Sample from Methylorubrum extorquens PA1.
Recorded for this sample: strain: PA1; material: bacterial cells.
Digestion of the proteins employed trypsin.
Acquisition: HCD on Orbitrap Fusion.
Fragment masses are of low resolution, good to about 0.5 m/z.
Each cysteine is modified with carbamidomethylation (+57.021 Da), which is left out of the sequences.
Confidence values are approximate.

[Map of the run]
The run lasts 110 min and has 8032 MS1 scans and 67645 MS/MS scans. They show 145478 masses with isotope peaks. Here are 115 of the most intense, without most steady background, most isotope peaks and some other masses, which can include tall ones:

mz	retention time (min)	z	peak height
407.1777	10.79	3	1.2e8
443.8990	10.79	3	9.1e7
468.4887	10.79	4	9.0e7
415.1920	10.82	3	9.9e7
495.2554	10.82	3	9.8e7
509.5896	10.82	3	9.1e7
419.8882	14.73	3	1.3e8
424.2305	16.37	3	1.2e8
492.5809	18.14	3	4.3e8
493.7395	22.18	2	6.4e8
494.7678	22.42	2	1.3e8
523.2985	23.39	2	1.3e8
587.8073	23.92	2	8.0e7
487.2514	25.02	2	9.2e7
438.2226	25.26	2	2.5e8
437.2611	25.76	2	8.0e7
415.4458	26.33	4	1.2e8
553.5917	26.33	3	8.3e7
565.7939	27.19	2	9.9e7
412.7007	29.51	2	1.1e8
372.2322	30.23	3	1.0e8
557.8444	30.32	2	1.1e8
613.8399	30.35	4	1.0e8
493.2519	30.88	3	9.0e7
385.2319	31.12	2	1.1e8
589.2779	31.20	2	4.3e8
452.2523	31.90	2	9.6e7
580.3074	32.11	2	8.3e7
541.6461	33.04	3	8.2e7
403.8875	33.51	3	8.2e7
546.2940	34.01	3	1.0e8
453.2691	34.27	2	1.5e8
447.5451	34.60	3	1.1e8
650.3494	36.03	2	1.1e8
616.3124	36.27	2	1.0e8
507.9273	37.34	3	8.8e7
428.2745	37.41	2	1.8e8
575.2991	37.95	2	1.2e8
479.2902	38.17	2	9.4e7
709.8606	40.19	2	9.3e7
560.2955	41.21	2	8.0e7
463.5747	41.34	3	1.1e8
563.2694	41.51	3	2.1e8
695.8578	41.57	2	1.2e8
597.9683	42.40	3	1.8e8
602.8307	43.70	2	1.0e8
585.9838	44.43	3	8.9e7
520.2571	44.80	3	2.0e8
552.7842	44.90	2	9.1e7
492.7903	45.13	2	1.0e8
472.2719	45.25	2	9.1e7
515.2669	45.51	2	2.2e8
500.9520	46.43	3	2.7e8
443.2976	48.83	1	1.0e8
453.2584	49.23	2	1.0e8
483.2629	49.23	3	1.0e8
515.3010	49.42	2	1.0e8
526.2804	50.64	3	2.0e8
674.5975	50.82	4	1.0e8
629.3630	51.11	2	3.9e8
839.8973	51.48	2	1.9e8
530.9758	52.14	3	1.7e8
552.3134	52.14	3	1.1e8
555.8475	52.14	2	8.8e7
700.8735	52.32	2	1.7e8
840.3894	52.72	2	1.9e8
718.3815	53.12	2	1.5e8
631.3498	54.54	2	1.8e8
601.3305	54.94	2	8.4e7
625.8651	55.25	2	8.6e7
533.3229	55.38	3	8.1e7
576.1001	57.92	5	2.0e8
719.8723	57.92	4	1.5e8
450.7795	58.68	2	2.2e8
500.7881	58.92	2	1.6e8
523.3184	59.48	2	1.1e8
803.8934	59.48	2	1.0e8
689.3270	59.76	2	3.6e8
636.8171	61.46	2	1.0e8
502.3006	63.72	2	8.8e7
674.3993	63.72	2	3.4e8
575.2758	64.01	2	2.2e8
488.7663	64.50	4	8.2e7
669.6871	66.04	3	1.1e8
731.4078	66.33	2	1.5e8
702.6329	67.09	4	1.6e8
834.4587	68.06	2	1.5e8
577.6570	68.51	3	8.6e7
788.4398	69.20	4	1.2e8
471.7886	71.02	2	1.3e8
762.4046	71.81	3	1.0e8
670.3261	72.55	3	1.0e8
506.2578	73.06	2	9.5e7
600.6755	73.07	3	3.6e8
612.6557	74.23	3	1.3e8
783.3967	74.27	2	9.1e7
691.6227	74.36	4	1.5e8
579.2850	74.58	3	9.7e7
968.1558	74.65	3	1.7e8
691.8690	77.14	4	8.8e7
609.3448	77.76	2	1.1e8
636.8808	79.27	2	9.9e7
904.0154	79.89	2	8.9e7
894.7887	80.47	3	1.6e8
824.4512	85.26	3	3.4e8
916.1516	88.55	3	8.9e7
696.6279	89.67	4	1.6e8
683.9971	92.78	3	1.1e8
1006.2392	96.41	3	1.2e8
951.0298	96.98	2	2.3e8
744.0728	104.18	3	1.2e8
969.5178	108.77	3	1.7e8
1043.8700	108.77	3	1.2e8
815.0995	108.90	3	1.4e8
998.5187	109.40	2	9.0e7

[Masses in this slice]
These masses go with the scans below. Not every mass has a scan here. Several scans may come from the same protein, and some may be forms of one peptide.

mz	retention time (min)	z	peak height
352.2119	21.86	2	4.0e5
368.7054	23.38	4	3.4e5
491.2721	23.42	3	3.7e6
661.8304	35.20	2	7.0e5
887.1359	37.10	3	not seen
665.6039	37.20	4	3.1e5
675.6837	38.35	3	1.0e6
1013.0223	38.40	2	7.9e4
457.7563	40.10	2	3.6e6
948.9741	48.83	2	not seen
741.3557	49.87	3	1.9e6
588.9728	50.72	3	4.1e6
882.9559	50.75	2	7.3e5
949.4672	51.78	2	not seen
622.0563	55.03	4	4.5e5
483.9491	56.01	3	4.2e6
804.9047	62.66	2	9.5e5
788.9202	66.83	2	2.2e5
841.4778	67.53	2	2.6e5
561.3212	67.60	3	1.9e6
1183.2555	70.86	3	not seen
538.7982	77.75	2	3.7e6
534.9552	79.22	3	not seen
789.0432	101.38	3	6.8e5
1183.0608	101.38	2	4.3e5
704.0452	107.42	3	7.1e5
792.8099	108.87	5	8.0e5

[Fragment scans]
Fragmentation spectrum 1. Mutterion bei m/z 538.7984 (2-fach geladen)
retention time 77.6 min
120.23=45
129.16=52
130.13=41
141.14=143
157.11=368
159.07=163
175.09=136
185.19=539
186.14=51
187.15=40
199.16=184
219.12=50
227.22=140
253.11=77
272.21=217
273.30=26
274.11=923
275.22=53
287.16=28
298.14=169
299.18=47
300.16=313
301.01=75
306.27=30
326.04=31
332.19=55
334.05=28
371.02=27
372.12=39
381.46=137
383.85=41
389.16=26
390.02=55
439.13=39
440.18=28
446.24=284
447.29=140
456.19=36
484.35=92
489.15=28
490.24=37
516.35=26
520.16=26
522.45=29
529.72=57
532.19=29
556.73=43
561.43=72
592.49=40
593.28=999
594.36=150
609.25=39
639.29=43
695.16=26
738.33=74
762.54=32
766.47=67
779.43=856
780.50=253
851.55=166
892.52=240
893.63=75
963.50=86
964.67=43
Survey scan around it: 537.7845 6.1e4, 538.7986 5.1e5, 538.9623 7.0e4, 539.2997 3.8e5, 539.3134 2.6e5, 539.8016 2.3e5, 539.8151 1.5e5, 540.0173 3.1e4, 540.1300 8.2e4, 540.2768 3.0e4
Sequence: LAIWFGDVR
Estimated confidence: firm
Fragment ions: 120.23 is F immonium; 157.11 is a2 or y1-H2O; 159.07 is W immonium; 175.09 is y1; 185.19 is b2; 274.11 is y2; 298.14 is b3; 372.12 is y3-NH3; 389.16 is y3; 446.24 is y4; 484.35 is b4; 593.28 is y5; 594.36 is y5 isotope; 779.43 is y6; 780.50 is y6 isotope; 892.52 is y7; 893.63 is y7 isotope; 963.50 is y8; 964.67 is y8 isotope

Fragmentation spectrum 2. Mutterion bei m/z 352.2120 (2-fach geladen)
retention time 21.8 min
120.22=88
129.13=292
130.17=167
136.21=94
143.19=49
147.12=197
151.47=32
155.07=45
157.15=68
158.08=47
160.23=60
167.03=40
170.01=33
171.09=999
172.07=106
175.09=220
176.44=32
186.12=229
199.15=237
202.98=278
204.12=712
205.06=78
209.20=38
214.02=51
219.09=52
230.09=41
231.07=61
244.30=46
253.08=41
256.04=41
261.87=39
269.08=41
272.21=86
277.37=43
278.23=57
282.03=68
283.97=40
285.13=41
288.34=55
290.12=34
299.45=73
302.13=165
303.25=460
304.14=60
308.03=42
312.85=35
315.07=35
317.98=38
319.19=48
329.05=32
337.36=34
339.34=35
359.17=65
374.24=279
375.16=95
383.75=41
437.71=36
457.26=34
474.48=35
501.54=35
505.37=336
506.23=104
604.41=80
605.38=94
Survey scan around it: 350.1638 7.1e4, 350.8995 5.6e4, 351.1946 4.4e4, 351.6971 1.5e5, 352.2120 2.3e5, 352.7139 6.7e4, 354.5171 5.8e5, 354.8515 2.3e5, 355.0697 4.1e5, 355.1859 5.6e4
Sequence: VVMAVGK
Estimated confidence: firm
Fragment ions: 129.13 is y1-H2O; 147.12 is y1; 171.09 is a2; 186.12 is y2-H2O; 199.15 is b2; 204.12 is y2; 302.13 is a3; 303.25 is y3; 374.24 is y4; 375.16 is y4 isotope; 505.37 is y5; 506.23 is y5 isotope; 604.41 is y6

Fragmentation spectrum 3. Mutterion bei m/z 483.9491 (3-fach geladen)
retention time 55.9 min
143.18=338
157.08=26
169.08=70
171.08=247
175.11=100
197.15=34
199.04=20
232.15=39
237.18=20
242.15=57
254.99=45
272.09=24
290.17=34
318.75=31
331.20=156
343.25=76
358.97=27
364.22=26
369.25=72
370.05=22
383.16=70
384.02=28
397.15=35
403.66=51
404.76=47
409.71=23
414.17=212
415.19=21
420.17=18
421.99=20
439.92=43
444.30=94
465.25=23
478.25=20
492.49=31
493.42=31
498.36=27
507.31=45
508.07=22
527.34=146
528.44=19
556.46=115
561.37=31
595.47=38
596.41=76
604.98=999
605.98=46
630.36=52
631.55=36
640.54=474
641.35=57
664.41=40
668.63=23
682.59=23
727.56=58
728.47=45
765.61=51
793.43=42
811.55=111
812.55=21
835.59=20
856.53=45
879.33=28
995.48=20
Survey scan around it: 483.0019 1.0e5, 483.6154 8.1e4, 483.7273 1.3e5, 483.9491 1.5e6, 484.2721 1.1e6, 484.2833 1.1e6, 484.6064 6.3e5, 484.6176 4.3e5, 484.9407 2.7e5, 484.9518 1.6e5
Sequence: GLAPVREPWIVGR
Estimated confidence: firm
Fragment ions: 143.18 is a2; 171.08 is b2; 175.11 is y1; 232.15 is y2; 242.15 is b3; 331.20 is y3; 364.22 is y6++; 444.30 is y4; 556.46 is y9++; 604.98 is y10++; 630.36 is y5; 640.54 is y11++; 727.56 is y6; 856.53 is y7

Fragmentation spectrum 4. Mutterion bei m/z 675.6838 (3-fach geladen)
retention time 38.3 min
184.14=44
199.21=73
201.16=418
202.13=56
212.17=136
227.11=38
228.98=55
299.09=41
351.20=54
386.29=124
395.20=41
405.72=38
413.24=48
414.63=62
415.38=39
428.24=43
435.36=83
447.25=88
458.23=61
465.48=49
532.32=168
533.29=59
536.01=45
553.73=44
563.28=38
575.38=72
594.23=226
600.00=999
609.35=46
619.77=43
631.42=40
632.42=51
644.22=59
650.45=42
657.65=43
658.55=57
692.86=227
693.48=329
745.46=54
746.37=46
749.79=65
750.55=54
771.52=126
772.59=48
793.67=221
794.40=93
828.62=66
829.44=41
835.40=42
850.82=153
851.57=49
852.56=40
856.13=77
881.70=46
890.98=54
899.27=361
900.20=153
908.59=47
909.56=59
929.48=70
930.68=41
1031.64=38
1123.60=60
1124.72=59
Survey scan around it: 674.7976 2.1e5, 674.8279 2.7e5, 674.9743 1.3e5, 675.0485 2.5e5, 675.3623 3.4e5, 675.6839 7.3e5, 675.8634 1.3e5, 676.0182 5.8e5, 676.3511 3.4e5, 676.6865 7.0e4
Sequence: DLPNSNPASVTTGPVQGSRK
Estimated confidence: firm
Fragment ions: 201.16 is a2; 386.29 is y7++; 447.25 is y4; 575.38 is y5; 692.86 is y14++; 771.52 is y7; 772.59 is y7 isotope; 793.67 is y16++; 828.62 is y8; 829.44 is y8 isotope; 850.82 is y17++; 899.27 is y18++; 929.48 is y9

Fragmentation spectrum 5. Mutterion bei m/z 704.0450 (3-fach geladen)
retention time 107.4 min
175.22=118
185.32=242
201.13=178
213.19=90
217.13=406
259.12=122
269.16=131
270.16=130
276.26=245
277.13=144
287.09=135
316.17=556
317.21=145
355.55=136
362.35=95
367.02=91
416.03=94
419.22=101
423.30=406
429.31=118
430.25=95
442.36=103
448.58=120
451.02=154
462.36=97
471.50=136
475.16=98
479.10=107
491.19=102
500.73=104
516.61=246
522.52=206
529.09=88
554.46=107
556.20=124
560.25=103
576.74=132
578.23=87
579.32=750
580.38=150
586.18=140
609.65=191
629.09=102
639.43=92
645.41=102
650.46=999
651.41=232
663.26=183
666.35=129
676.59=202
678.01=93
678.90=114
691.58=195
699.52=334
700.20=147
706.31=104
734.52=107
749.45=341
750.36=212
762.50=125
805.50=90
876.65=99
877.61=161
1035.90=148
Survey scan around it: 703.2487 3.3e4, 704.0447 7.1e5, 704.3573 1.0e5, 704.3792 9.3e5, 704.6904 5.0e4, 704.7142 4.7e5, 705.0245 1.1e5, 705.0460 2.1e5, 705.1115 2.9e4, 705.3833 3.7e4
Sequence: TDVLYVALAEGTQVAGVFTR
Estimated confidence: firm
Fragment ions: 175.22 is y1; 217.13 is b2; 276.26 is y2; 316.17 is b3; 423.30 is y3; 429.31 is b4; 522.52 is y4; 579.32 is y5; 580.38 is y5 isotope; 650.46 is y6; 651.41 is y6 isotope; 691.58 is b6; 749.45 is y7; 750.36 is y7 isotope; 762.50 is b7; 877.61 is y8

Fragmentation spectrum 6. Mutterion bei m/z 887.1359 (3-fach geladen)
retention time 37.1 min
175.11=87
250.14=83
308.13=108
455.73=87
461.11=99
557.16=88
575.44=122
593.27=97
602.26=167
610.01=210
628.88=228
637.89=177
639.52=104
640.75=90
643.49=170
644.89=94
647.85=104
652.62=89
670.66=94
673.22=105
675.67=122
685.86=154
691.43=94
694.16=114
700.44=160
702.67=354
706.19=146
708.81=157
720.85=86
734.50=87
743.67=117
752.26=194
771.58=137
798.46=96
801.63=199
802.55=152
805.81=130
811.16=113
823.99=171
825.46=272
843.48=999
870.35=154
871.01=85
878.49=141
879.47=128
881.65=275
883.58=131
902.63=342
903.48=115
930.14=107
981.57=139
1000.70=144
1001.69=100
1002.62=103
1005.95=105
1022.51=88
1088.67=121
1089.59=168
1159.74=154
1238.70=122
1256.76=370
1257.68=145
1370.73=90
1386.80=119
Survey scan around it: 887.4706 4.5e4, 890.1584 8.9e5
Sequence: NAPVRPKDLPNSNPASVTTGPVQGSR
Estimated confidence: good
Fragment ions: 175.11 is y1; 628.88 is y13++; 643.49 is y6; 685.86 is y14++; 700.44 is y7; 702.67 is b13++; 801.63 is y8; 843.48 is y25-H2O+++; 878.49 is b8; 902.63 is y9; 903.48 is y9 isotope; 930.14 is b18++; 1001.69 is y10; 1088.67 is y11; 1159.74 is y12; 1256.76 is y13; 1257.68 is y13 isotope; 1370.73 is y14

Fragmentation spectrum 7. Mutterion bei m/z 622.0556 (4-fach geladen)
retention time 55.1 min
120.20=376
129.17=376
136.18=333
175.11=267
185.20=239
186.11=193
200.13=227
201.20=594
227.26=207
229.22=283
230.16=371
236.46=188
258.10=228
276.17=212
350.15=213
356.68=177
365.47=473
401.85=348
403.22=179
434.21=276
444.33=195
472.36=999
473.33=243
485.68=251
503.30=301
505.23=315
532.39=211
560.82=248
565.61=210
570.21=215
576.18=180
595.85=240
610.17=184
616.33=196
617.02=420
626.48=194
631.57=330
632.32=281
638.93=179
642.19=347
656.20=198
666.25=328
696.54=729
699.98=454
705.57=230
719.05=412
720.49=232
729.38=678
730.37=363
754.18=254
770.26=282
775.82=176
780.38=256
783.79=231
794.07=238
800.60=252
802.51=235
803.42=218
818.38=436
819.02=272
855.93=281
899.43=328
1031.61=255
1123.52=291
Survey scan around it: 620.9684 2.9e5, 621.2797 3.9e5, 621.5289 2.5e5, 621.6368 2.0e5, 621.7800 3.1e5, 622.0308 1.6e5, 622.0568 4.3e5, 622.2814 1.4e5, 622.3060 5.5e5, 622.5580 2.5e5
Sequence: EVKPEDN(+0.98)GFAAADKLVAPCPAER
Estimated confidence: speculative
Fragment ions: 120.20 is F immonium; 175.11 is y1; 201.20 is a2; 229.22 is b2; 365.47 is y6++; 472.36 is y4; 473.33 is y4 isotope; 729.38 is y6; 730.37 is y6 isotope; 794.07 is b15++; 800.60 is y7; 899.43 is y8

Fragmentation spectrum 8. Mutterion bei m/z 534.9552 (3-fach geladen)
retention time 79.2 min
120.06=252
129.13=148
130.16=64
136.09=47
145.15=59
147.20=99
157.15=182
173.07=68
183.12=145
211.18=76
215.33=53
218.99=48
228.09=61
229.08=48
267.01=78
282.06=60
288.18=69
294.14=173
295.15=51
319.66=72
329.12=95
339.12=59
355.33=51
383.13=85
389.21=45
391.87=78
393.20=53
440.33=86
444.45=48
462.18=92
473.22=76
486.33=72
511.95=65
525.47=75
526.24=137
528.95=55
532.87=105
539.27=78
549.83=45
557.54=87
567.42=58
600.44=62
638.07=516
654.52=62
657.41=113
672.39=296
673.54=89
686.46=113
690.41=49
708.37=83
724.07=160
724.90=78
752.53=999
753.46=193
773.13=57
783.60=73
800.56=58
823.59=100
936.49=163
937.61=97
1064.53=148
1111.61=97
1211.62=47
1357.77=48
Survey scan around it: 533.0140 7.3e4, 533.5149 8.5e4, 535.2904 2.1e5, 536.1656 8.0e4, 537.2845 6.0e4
Sequence: VGGDPLKLDWEVFK
Estimated confidence: firm
Fragment ions: 120.06 is F immonium; 129.13 is a2 or y1-H2O; 147.20 is y1; 157.15 is b2; 294.14 is y2; 329.12 is b4; 393.20 is y3; 539.27 is b6; 638.07 is y10++; 686.46 is y11-H2O++; 690.41 is y5-H2O; 708.37 is y5; 724.07 is y12++; 752.53 is y13++; 823.59 is y6; 936.49 is y7; 937.61 is y7 isotope; 1064.53 is y8

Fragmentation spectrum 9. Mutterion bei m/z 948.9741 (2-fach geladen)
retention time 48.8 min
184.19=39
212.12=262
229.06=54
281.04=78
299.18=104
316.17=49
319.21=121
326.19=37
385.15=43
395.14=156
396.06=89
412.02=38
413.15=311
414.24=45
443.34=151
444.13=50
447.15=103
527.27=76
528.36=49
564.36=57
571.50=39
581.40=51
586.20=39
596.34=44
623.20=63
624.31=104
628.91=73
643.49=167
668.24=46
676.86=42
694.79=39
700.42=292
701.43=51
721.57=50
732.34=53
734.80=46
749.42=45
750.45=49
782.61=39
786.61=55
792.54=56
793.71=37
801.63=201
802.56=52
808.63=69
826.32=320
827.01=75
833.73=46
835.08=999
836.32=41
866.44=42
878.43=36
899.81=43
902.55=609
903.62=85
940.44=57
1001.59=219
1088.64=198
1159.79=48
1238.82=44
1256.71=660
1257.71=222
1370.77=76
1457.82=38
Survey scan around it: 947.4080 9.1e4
Compared with scan 4, this peptide measures about 128.10 Da lighter. Moved by the same mass: that scan's y4 to 319.21 (y3 here), y5 to 447.15 (y4 here), y7 to 643.49 (y6 here), y8 to 700.42 (y7 here), y9 to 801.63 (y8 here).
Sequence: DLPNSNPASVTTGPVQGSR
Estimated confidence: firm
Fragment ions: 212.12 is b2-NH3; 229.06 is b2; 319.21 is y3; 326.19 is b3; 447.15 is y4; 527.27 is b5; 624.31 is b6-NH3; 628.91 is y13++; 643.49 is y6; 700.42 is y7; 701.43 is y7 isotope; 786.61 is y16++; 792.54 is b8-NH3; 793.71 is b8-NH3 isotope; 801.63 is y8; 802.56 is y8 isotope; 835.08 is y17++; 878.43 is b9-H2O; 902.55 is y9; 903.62 is y9 isotope; 1001.59 is y10; 1088.64 is y11; 1159.79 is y12; 1238.82 is y13-H2O; 1256.71 is y13; 1257.71 is y13 isotope; 1370.77 is y14; 1457.82 is y15

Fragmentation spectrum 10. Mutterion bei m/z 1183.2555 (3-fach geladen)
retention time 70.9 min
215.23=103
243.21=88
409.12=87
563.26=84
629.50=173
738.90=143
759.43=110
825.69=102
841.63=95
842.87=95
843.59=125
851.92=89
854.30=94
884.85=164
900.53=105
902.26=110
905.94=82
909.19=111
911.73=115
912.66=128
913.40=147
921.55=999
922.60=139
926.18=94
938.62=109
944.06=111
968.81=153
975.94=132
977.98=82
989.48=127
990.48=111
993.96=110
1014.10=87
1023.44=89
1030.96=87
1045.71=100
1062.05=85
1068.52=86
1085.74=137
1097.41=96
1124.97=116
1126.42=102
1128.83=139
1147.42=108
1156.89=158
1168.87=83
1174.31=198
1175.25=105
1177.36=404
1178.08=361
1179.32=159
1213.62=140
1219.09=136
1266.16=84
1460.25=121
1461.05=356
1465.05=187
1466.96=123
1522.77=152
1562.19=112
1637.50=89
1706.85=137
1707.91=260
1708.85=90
Sequence: EIALSDPKEEPVRVYDPSGPYTETDAAIDLEK
Estimated confidence: good
Fragment ions: 215.23 is a2; 243.21 is b2; 629.50 is b6; 759.43 is y7; 854.30 is y16++; 911.73 is y17++; 912.66 is b16-H2O++; 921.55 is b16++; 1177.36 is prec-H2O+++; 1219.09 is y22++; 1460.25 is y26++; 1465.05 is b13; 1522.77 is y14 or b28++; 1706.85 is y16

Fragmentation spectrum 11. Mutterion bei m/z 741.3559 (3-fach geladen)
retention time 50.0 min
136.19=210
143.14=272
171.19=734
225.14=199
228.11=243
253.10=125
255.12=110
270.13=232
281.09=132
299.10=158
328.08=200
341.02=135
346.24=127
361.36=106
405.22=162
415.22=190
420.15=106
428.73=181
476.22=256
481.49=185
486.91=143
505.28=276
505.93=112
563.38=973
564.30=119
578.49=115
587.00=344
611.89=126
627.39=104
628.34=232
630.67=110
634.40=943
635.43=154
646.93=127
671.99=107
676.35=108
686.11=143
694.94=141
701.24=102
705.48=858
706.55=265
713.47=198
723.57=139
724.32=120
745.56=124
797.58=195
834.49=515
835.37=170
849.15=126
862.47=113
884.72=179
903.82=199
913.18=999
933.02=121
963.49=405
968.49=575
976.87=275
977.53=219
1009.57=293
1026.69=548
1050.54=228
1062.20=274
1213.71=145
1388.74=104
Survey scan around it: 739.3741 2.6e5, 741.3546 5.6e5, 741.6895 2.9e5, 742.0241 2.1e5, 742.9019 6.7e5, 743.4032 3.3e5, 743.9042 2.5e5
Sequence: VAVQGARDPDYSEEAASAVMR
Estimated confidence: firm
Fragment ions: 136.19 is Y immonium; 143.14 is a2; 171.19 is b2; 270.13 is b3; 405.22 is y3; 476.22 is y4; 505.28 is b10++; 563.38 is y5; 564.30 is y5 isotope; 587.00 is b11++; 630.67 is b12++; 634.40 is y6; 635.43 is y6 isotope; 686.11 is b13-H2O++; 694.94 is b13++; 705.48 is y7; 706.55 is y7 isotope; 713.47 is y13++; 797.58 is b8; 834.49 is y8; 835.37 is y8 isotope; 849.15 is y15++; 884.72 is y16++; 913.18 is y17++; 963.49 is y9; 976.87 is y18++; 1009.57 is b10; 1026.69 is y19++; 1050.54 is y10; 1062.20 is y20++; 1213.71 is y11; 1388.74 is b13

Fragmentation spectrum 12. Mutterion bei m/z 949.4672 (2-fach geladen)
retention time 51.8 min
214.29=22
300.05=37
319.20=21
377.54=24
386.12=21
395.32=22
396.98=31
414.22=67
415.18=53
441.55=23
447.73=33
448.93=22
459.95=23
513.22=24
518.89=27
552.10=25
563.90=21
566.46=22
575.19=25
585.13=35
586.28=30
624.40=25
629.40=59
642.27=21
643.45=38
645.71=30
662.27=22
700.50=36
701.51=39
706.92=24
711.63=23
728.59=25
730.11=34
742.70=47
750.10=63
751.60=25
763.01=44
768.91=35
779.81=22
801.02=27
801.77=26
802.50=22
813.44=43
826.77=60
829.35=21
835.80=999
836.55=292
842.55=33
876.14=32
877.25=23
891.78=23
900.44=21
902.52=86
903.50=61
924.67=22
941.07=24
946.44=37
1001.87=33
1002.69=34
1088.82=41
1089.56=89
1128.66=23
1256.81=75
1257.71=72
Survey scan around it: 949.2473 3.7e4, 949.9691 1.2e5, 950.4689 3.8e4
Sequence: DLPN(+0.98)SNPASVTTGPVQGSR
Estimated confidence: tentative
Competing matches: DLPNSN(+0.98)PASVTTGPVQGSR (speculative); DLPNSNPASVTTGPVQ(+0.98)GSR (speculative)
The fragments leave the site open.
Fragment ions for the leading candidate: 319.20 is y3; 624.40 is b6-H2O; 643.45 is y6; 700.50 is y7; 835.80 is y17++; 902.52 is y9; 903.50 is y9 isotope; 1256.81 is y13; 1257.71 is y13 isotope

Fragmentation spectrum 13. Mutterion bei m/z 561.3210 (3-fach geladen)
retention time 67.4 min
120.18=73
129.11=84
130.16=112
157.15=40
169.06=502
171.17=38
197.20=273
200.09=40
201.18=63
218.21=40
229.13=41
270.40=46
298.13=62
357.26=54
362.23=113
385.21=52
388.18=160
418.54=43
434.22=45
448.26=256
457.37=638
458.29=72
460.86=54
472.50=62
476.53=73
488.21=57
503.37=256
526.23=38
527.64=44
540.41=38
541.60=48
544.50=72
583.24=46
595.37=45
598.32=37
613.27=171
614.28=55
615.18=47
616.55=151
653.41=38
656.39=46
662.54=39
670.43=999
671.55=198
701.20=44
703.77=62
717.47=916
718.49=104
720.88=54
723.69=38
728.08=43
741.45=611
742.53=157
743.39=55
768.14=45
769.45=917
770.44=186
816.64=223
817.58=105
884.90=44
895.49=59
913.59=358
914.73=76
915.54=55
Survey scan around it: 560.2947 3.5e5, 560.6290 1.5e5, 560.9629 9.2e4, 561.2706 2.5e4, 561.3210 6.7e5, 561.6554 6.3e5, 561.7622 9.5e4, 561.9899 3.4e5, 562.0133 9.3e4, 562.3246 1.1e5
Sequence: RVEIDGVPVTIN(+0.98)GIAK
Estimated confidence: firm
Fragment ions: 130.16 is y1-NH3; 201.18 is y2-NH3; 218.21 is y2; 357.26 is a3; 388.18 is y4; 448.26 is y9-H2O++; 457.37 is y9++; 503.37 is y5; 595.37 is b5-H2O; 613.27 is b5; 614.28 is b5 isotope; 616.55 is y6; 653.41 is b6-NH3; 670.43 is b6; 671.55 is b6 isotope; 717.47 is y7; 718.49 is y7 isotope; 741.45 is a7; 769.45 is b7; 770.44 is b7 isotope; 816.64 is y8; 817.58 is y8 isotope; 913.59 is y9; 914.73 is y9 isotope

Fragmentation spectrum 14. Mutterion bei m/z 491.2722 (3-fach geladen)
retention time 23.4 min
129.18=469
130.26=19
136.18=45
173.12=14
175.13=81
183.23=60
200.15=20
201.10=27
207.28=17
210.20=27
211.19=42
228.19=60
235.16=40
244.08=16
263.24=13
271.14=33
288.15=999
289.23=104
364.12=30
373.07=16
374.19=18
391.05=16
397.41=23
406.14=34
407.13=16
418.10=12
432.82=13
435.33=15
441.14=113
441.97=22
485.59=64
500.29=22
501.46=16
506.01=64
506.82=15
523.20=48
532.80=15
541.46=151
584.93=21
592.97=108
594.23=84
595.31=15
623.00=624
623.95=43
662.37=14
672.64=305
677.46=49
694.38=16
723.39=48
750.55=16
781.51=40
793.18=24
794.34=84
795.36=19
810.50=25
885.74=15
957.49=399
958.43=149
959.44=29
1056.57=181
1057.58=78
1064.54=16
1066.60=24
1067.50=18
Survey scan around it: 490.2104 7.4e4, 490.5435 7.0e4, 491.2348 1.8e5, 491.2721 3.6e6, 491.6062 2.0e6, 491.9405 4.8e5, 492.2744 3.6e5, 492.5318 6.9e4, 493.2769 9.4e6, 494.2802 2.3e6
Sequence: KVYAEAPGRPDIR
Estimated confidence: firm
Fragment ions: 136.18 is Y immonium; 175.13 is y1; 200.15 is a2; 210.20 is b2-H2O; 211.19 is b2-NH3; 228.19 is b2; 288.15 is y2; 441.14 is y8++; 500.29 is y4; 506.01 is y9++; 541.46 is y10++; 592.97 is b11++; 623.00 is y11++; 662.37 is b6; 672.64 is y12++; 810.50 is y7

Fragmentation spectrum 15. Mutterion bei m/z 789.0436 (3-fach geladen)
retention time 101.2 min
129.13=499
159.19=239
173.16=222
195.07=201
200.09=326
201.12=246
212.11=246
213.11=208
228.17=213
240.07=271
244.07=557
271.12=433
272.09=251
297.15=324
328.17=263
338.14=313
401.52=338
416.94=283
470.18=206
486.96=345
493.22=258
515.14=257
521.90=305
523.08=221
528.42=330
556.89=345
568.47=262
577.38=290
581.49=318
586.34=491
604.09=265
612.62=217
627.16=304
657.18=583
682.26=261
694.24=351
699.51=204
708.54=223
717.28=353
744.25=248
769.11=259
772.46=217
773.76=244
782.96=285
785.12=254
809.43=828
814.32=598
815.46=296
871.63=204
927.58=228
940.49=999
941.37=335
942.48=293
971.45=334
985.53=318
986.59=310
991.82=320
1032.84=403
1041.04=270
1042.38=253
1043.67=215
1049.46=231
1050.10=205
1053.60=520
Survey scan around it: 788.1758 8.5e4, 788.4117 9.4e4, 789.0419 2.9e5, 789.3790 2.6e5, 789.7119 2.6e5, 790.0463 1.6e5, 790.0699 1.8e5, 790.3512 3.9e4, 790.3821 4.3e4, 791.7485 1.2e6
Sequence: AEGGAEAWAQAAQAIMTTDTFPK
Estimated confidence: firm
Fragment ions: 129.13 is y1-H2O; 159.19 is W immonium; 173.16 is a2; 240.07 is b3-H2O; 244.07 is y2; 297.15 is b4-H2O; 515.14 is b6; 521.90 is b11++; 586.34 is b7; 627.16 is y11++; 657.18 is b14++; 772.46 is b8; 809.43 is y7; 940.49 is y8; 941.37 is y8 isotope; 971.45 is b10; 1042.38 is b11; 1053.60 is y9

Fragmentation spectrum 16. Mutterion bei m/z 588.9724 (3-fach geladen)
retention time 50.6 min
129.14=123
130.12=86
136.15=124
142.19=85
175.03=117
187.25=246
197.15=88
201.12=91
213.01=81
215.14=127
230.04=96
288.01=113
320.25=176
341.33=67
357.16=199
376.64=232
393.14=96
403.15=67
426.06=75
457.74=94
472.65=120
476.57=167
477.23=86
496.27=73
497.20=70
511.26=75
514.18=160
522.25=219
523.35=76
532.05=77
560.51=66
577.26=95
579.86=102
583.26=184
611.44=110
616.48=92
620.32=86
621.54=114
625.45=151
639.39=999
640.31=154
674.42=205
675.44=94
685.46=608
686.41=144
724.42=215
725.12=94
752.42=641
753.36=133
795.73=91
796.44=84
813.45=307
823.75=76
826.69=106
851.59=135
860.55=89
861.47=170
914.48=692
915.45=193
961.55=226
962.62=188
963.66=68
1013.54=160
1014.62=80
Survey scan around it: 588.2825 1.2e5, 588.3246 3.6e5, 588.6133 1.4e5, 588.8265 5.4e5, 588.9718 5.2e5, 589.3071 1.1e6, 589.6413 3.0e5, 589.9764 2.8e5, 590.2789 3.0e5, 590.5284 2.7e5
Sequence: RAEPGQLVTQYEFAR
Estimated confidence: firm
Fragment ions: 129.14 is a1; 136.15 is Y immonium; 175.03 is y1; 197.15 is y3++; 320.25 is b6++; 357.16 is b3; 393.14 is y3; 457.74 is y7++; 511.26 is b5; 522.25 is y4; 523.35 is y4 isotope; 532.05 is b10-H2O++; 583.26 is prec-H2O+++; 639.39 is b6; 640.31 is b6 isotope; 685.46 is y5; 686.41 is y5 isotope; 752.42 is b7; 753.36 is b7 isotope; 813.45 is y6; 851.59 is b8; 914.48 is y7; 915.45 is y7 isotope; 1013.54 is y8; 1014.62 is y8 isotope

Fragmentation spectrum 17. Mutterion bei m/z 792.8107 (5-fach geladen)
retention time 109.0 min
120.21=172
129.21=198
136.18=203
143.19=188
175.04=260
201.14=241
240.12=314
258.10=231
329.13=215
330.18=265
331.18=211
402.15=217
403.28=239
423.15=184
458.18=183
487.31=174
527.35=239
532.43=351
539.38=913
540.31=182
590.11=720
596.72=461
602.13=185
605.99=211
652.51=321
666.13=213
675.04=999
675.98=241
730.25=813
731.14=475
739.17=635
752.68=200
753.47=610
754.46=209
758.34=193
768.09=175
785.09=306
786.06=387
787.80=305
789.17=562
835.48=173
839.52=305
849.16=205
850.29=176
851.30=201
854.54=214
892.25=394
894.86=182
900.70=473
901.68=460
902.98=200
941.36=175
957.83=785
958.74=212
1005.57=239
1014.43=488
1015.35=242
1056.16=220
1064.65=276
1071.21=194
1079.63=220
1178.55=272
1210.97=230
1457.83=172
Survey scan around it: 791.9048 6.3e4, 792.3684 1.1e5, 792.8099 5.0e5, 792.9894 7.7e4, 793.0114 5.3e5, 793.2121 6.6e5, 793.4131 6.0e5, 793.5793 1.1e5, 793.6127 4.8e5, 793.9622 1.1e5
Sequence: VGGDPLKLDWEVFKDTLIEQAEQGIDYFTIHAGVR
Estimated confidence: firm
Fragment ions: 120.21 is F immonium; 129.21 is a2; 136.18 is Y immonium; 175.04 is y1; 329.13 is b4; 402.15 is y4; 539.38 is y5 or b6; 590.11 is y10++; 605.99 is b11++; 652.51 is y6; 675.04 is y12++; 739.17 is y13++; 753.47 is y7; 754.46 is y7 isotope; 786.06 is b21+++; 900.70 is y8; 902.98 is y16++; 957.83 is b17++; 1014.43 is b18++; 1064.65 is b10-NH3; 1178.55 is y10 or b21++; 1210.97 is b32+++ or b11

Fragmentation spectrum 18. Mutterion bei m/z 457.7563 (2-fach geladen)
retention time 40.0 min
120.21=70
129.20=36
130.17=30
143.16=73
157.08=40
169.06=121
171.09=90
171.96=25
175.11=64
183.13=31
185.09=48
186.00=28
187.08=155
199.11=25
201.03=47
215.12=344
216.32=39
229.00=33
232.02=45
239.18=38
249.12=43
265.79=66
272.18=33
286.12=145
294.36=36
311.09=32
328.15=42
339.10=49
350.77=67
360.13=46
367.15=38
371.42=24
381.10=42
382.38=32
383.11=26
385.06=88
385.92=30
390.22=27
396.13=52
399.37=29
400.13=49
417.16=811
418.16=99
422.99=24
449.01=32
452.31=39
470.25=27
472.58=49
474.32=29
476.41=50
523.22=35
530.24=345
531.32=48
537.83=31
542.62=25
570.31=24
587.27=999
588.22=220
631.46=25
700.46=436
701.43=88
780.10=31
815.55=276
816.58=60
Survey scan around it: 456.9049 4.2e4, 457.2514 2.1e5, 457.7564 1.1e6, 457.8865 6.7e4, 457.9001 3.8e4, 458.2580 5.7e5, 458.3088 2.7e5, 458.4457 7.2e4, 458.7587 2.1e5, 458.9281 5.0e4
Sequence: VDLGLGQGR
Estimated confidence: firm
Fragment ions: 157.08 is y1-H2O; 175.11 is y1; 187.08 is a2; 215.12 is b2; 232.02 is y2; 328.15 is b3; 360.13 is y3; 367.15 is b4-H2O; 385.06 is b4; 385.92 is b4 isotope; 400.13 is y4-NH3; 417.16 is y4; 418.16 is y4 isotope; 470.25 is a5; 530.24 is y5; 531.32 is y5 isotope; 570.31 is y6-NH3; 587.27 is y6; 588.22 is y6 isotope; 700.46 is y7; 701.43 is y7 isotope; 815.55 is y8; 816.58 is y8 isotope

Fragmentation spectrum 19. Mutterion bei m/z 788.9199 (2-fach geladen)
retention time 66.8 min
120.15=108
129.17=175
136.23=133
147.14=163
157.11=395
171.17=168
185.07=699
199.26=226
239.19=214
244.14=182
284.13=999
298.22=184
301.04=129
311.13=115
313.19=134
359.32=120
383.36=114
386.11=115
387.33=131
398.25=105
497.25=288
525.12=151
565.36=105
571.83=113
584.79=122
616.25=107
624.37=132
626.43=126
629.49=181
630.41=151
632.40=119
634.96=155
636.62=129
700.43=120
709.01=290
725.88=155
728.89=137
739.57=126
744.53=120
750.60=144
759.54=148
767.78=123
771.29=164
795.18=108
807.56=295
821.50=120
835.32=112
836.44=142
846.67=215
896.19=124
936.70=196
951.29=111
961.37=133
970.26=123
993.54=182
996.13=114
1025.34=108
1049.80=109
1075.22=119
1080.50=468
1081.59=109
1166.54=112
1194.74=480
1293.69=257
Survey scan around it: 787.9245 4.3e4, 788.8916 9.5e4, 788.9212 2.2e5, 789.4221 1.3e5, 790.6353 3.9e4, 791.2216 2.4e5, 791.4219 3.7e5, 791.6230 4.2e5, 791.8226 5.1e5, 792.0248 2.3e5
Sequence: ALVVNSGN(+0.98)ANAFTGLK
Estimated confidence: good
Fragment ions: 120.15 is F immonium; 129.17 is y1-H2O; 147.14 is y1; 157.11 is a2; 185.07 is b2; 284.13 is b3; 383.36 is b4; 497.25 is b5; 565.36 is y5; 624.37 is b7-NH3; 636.62 is y6; 750.60 is y7; 821.50 is y8; 936.70 is y9; 993.54 is y10; 1080.50 is y11; 1081.59 is y11 isotope; 1194.74 is y12; 1293.69 is y13

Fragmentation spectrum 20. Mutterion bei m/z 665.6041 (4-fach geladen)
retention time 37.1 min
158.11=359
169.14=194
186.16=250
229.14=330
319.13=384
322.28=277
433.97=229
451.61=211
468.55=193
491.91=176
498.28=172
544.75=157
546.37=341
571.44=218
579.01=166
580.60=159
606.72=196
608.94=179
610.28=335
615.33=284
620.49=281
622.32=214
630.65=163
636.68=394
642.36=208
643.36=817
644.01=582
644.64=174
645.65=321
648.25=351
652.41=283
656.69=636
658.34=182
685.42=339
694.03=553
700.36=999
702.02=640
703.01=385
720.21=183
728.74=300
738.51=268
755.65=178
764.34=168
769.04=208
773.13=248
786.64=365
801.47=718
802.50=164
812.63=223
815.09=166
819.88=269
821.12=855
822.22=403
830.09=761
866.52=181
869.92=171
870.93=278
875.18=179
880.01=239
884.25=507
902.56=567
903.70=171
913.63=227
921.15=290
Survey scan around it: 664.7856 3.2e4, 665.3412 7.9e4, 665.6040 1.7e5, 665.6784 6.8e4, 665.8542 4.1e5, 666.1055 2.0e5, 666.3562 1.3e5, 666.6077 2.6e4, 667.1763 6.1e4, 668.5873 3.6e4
The same neutral mass as scan 6, in a different charge state and at about the same time. Shared peaks include scan 6's y6, y7, y8 and y9.
Sequence: NAPVRPKDLPNSNPASVTTGPVQGSR
Estimated confidence: firm
Fragment ions: 158.11 is a2; 186.16 is b2; 319.13 is y3; 322.28 is y6++; 544.75 is b10++ or y11++; 546.37 is y5; 643.36 is y6; 645.65 is b12++; 700.36 is y7; 786.64 is b15++ or y16++; 801.47 is y8; 802.50 is y8 isotope; 830.09 is b16++; 902.56 is y9; 903.70 is y9 isotope; 921.15 is b18-H2O++

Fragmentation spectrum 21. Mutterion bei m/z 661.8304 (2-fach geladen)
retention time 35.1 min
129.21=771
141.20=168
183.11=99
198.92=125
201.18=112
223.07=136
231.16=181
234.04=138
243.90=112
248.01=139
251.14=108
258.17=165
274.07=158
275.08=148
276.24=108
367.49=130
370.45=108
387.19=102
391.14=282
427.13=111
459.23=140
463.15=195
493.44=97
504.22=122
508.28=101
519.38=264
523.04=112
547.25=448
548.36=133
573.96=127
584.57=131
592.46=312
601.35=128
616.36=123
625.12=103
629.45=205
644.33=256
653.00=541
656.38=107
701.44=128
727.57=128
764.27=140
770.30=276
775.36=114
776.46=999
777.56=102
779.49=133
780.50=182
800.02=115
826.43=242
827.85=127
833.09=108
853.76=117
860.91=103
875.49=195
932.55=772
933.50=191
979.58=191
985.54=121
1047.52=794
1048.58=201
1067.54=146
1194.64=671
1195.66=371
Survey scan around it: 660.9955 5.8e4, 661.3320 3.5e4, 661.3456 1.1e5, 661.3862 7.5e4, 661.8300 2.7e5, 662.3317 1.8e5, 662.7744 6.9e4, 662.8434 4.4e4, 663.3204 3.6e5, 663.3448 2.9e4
Sequence: KFDGVLAECAGR
Estimated confidence: firm
Fragment ions: 258.17 is b2-H2O; 276.24 is b2; 391.14 is b3; 463.15 is y4; 519.38 is a5; 547.25 is b5; 548.36 is b5 isotope; 592.46 is y5; 653.00 is prec-H2O++; 776.46 is y7; 777.56 is y7 isotope; 875.49 is y8; 932.55 is y9; 933.50 is y9 isotope; 1047.52 is y10; 1048.58 is y10 isotope; 1194.64 is y11; 1195.66 is y11 isotope

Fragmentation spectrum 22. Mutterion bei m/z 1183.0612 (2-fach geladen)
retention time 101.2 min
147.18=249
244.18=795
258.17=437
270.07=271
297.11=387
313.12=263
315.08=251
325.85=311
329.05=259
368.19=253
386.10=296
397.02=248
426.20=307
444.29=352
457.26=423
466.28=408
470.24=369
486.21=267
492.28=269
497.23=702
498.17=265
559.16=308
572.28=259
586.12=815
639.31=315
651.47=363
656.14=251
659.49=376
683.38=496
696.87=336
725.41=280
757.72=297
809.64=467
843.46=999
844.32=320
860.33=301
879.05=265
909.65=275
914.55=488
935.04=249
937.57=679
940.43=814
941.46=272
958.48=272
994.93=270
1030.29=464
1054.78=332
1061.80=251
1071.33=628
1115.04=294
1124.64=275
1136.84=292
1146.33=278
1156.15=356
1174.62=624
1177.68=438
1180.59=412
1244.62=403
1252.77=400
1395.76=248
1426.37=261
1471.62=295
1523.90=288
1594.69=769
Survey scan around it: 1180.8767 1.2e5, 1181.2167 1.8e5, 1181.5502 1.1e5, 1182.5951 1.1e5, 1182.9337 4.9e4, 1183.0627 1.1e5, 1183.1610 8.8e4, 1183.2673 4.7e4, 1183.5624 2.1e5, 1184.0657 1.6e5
The same neutral mass as scan 15, in a different charge state and at about the same time. The peaks in common include scan 15's b7, y2, y7 and y8.
Sequence: AEGGAEAWAQAAQAIMTTDTFPK
Estimated confidence: firm
Fragment ions: 147.18 is y1; 244.18 is y2; 258.17 is b3; 297.11 is b4-H2O; 315.08 is b4; 368.19 is b5-H2O; 386.10 is b5; 492.28 is y4; 497.23 is b6-H2O; 498.17 is b6-H2O isotope; 586.12 is b7; 809.64 is y7; 843.46 is b9; 844.32 is b9 isotope; 940.43 is y8; 941.46 is y8 isotope; 1054.78 is y20++; 1124.64 is y10; 1252.77 is y11

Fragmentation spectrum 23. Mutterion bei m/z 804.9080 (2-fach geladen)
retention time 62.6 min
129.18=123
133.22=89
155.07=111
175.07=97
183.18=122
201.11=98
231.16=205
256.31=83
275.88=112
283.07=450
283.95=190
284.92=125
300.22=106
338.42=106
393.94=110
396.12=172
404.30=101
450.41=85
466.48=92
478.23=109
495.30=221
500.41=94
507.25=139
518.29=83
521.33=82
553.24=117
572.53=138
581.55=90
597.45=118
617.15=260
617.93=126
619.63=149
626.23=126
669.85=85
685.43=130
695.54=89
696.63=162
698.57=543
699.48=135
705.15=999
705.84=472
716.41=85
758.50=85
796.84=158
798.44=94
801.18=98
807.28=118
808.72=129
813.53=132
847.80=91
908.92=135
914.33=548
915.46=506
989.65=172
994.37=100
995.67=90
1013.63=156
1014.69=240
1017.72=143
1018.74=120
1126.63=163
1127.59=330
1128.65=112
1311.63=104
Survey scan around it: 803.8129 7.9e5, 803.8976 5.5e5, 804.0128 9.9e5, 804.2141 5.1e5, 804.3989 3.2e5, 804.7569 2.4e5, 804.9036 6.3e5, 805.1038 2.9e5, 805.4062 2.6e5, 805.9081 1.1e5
Against scan 16, this peptide measures about 156.09 Da lighter. Shared peaks include that scan's y1, y5, y6, y7 and y8. Shifted by that mass: scan 16's b3 to 201.11 (b2 here), b8 to 695.54 (b7 here).
Sequence: AEPGQLVTQYEFAR
Estimated confidence: firm
Fragment ions: 175.07 is y1; 183.18 is b2-H2O; 201.11 is b2; 685.43 is y5; 695.54 is b7; 705.15 is y12++; 813.53 is y6; 914.33 is y7; 995.67 is y8-H2O; 1013.63 is y8; 1126.63 is y9; 1311.63 is y11

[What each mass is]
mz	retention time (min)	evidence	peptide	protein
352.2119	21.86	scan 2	VVMAVGK	argJ
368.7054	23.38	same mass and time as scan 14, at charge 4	KVYAEAPGRPDIR	thiC
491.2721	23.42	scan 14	KVYAEAPGRPDIR	thiC
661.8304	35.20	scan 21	KFDGVLAECAGR	argJ
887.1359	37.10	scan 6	NAPVRPKDLPNSNPASVTTGPVQGSR	thiC
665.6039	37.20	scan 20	NAPVRPKDLPNSNPASVTTGPVQGSR	thiC
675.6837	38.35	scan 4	DLPNSNPASVTTGPVQGSRK	thiC
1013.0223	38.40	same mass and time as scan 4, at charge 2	DLPNSNPASVTTGPVQGSRK	thiC
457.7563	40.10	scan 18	VDLGLGQGR	argJ
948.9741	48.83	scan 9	DLPNSNPASVTTGPVQGSR	thiC
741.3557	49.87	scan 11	VAVQGARDPDYSEEAASAVMR	argJ
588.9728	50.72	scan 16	RAEPGQLVTQYEFAR	thiC
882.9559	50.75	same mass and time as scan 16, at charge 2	RAEPGQLVTQYEFAR	thiC
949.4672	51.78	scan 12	DLPN(+0.98)SNPASVTTGPVQGSR (only a guess)	thiC, if the peptide is right
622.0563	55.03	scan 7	EVKPEDN(+0.98)GFAAADKLVAPCPAER (only a guess)	thiC, if the peptide is right
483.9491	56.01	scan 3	GLAPVREPWIVGR	thiC
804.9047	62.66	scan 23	AEPGQLVTQYEFAR	thiC
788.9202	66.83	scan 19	ALVVNSGN(+0.98)ANAFTGLK	argJ
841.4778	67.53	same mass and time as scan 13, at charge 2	RVEIDGVPVTIN(+0.98)GIAK	argJ
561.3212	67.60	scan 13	RVEIDGVPVTIN(+0.98)GIAK	argJ
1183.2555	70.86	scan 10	EIALSDPKEEPVRVYDPSGPYTETDAAIDLEK	thiC
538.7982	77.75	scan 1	LAIWFGDVR	argJ
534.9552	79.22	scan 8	VGGDPLKLDWEVFK	thiC
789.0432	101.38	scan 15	AEGGAEAWAQAAQAIMTTDTFPK	argJ
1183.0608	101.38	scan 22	AEGGAEAWAQAAQAIMTTDTFPK	argJ
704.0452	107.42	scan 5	TDVLYVALAEGTQVAGVFTR	argJ
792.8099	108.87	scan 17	VGGDPLKLDWEVFKDTLIEQAEQGIDYFTIHAGVR	thiC

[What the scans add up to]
- Scans 1, 2, 5, 11, 13, 15, 18, 19, 21 and 22: 9 peptides of Arginine biosynthesis bifunctional protein ArgJ (argJ, B7KZ22, Methylorubrum extorquens). These scans cover residues 38-57, 80-95, 134-168, 173-188, 332-338, 348-377 and 385-393 of its 414 residues.
- Scans 3, 4, 6, 8, 9, 10, 14, 16, 17, 20 and 23: 10 peptides of Phosphomethylpyrimidine synthase (thiC, B7KV83, Methylorubrum extorquens). These scans cover residues 2-40, 45-89, 124-138 and 287-321 of its 630 residues. Scans 7 and 12 may belong here too.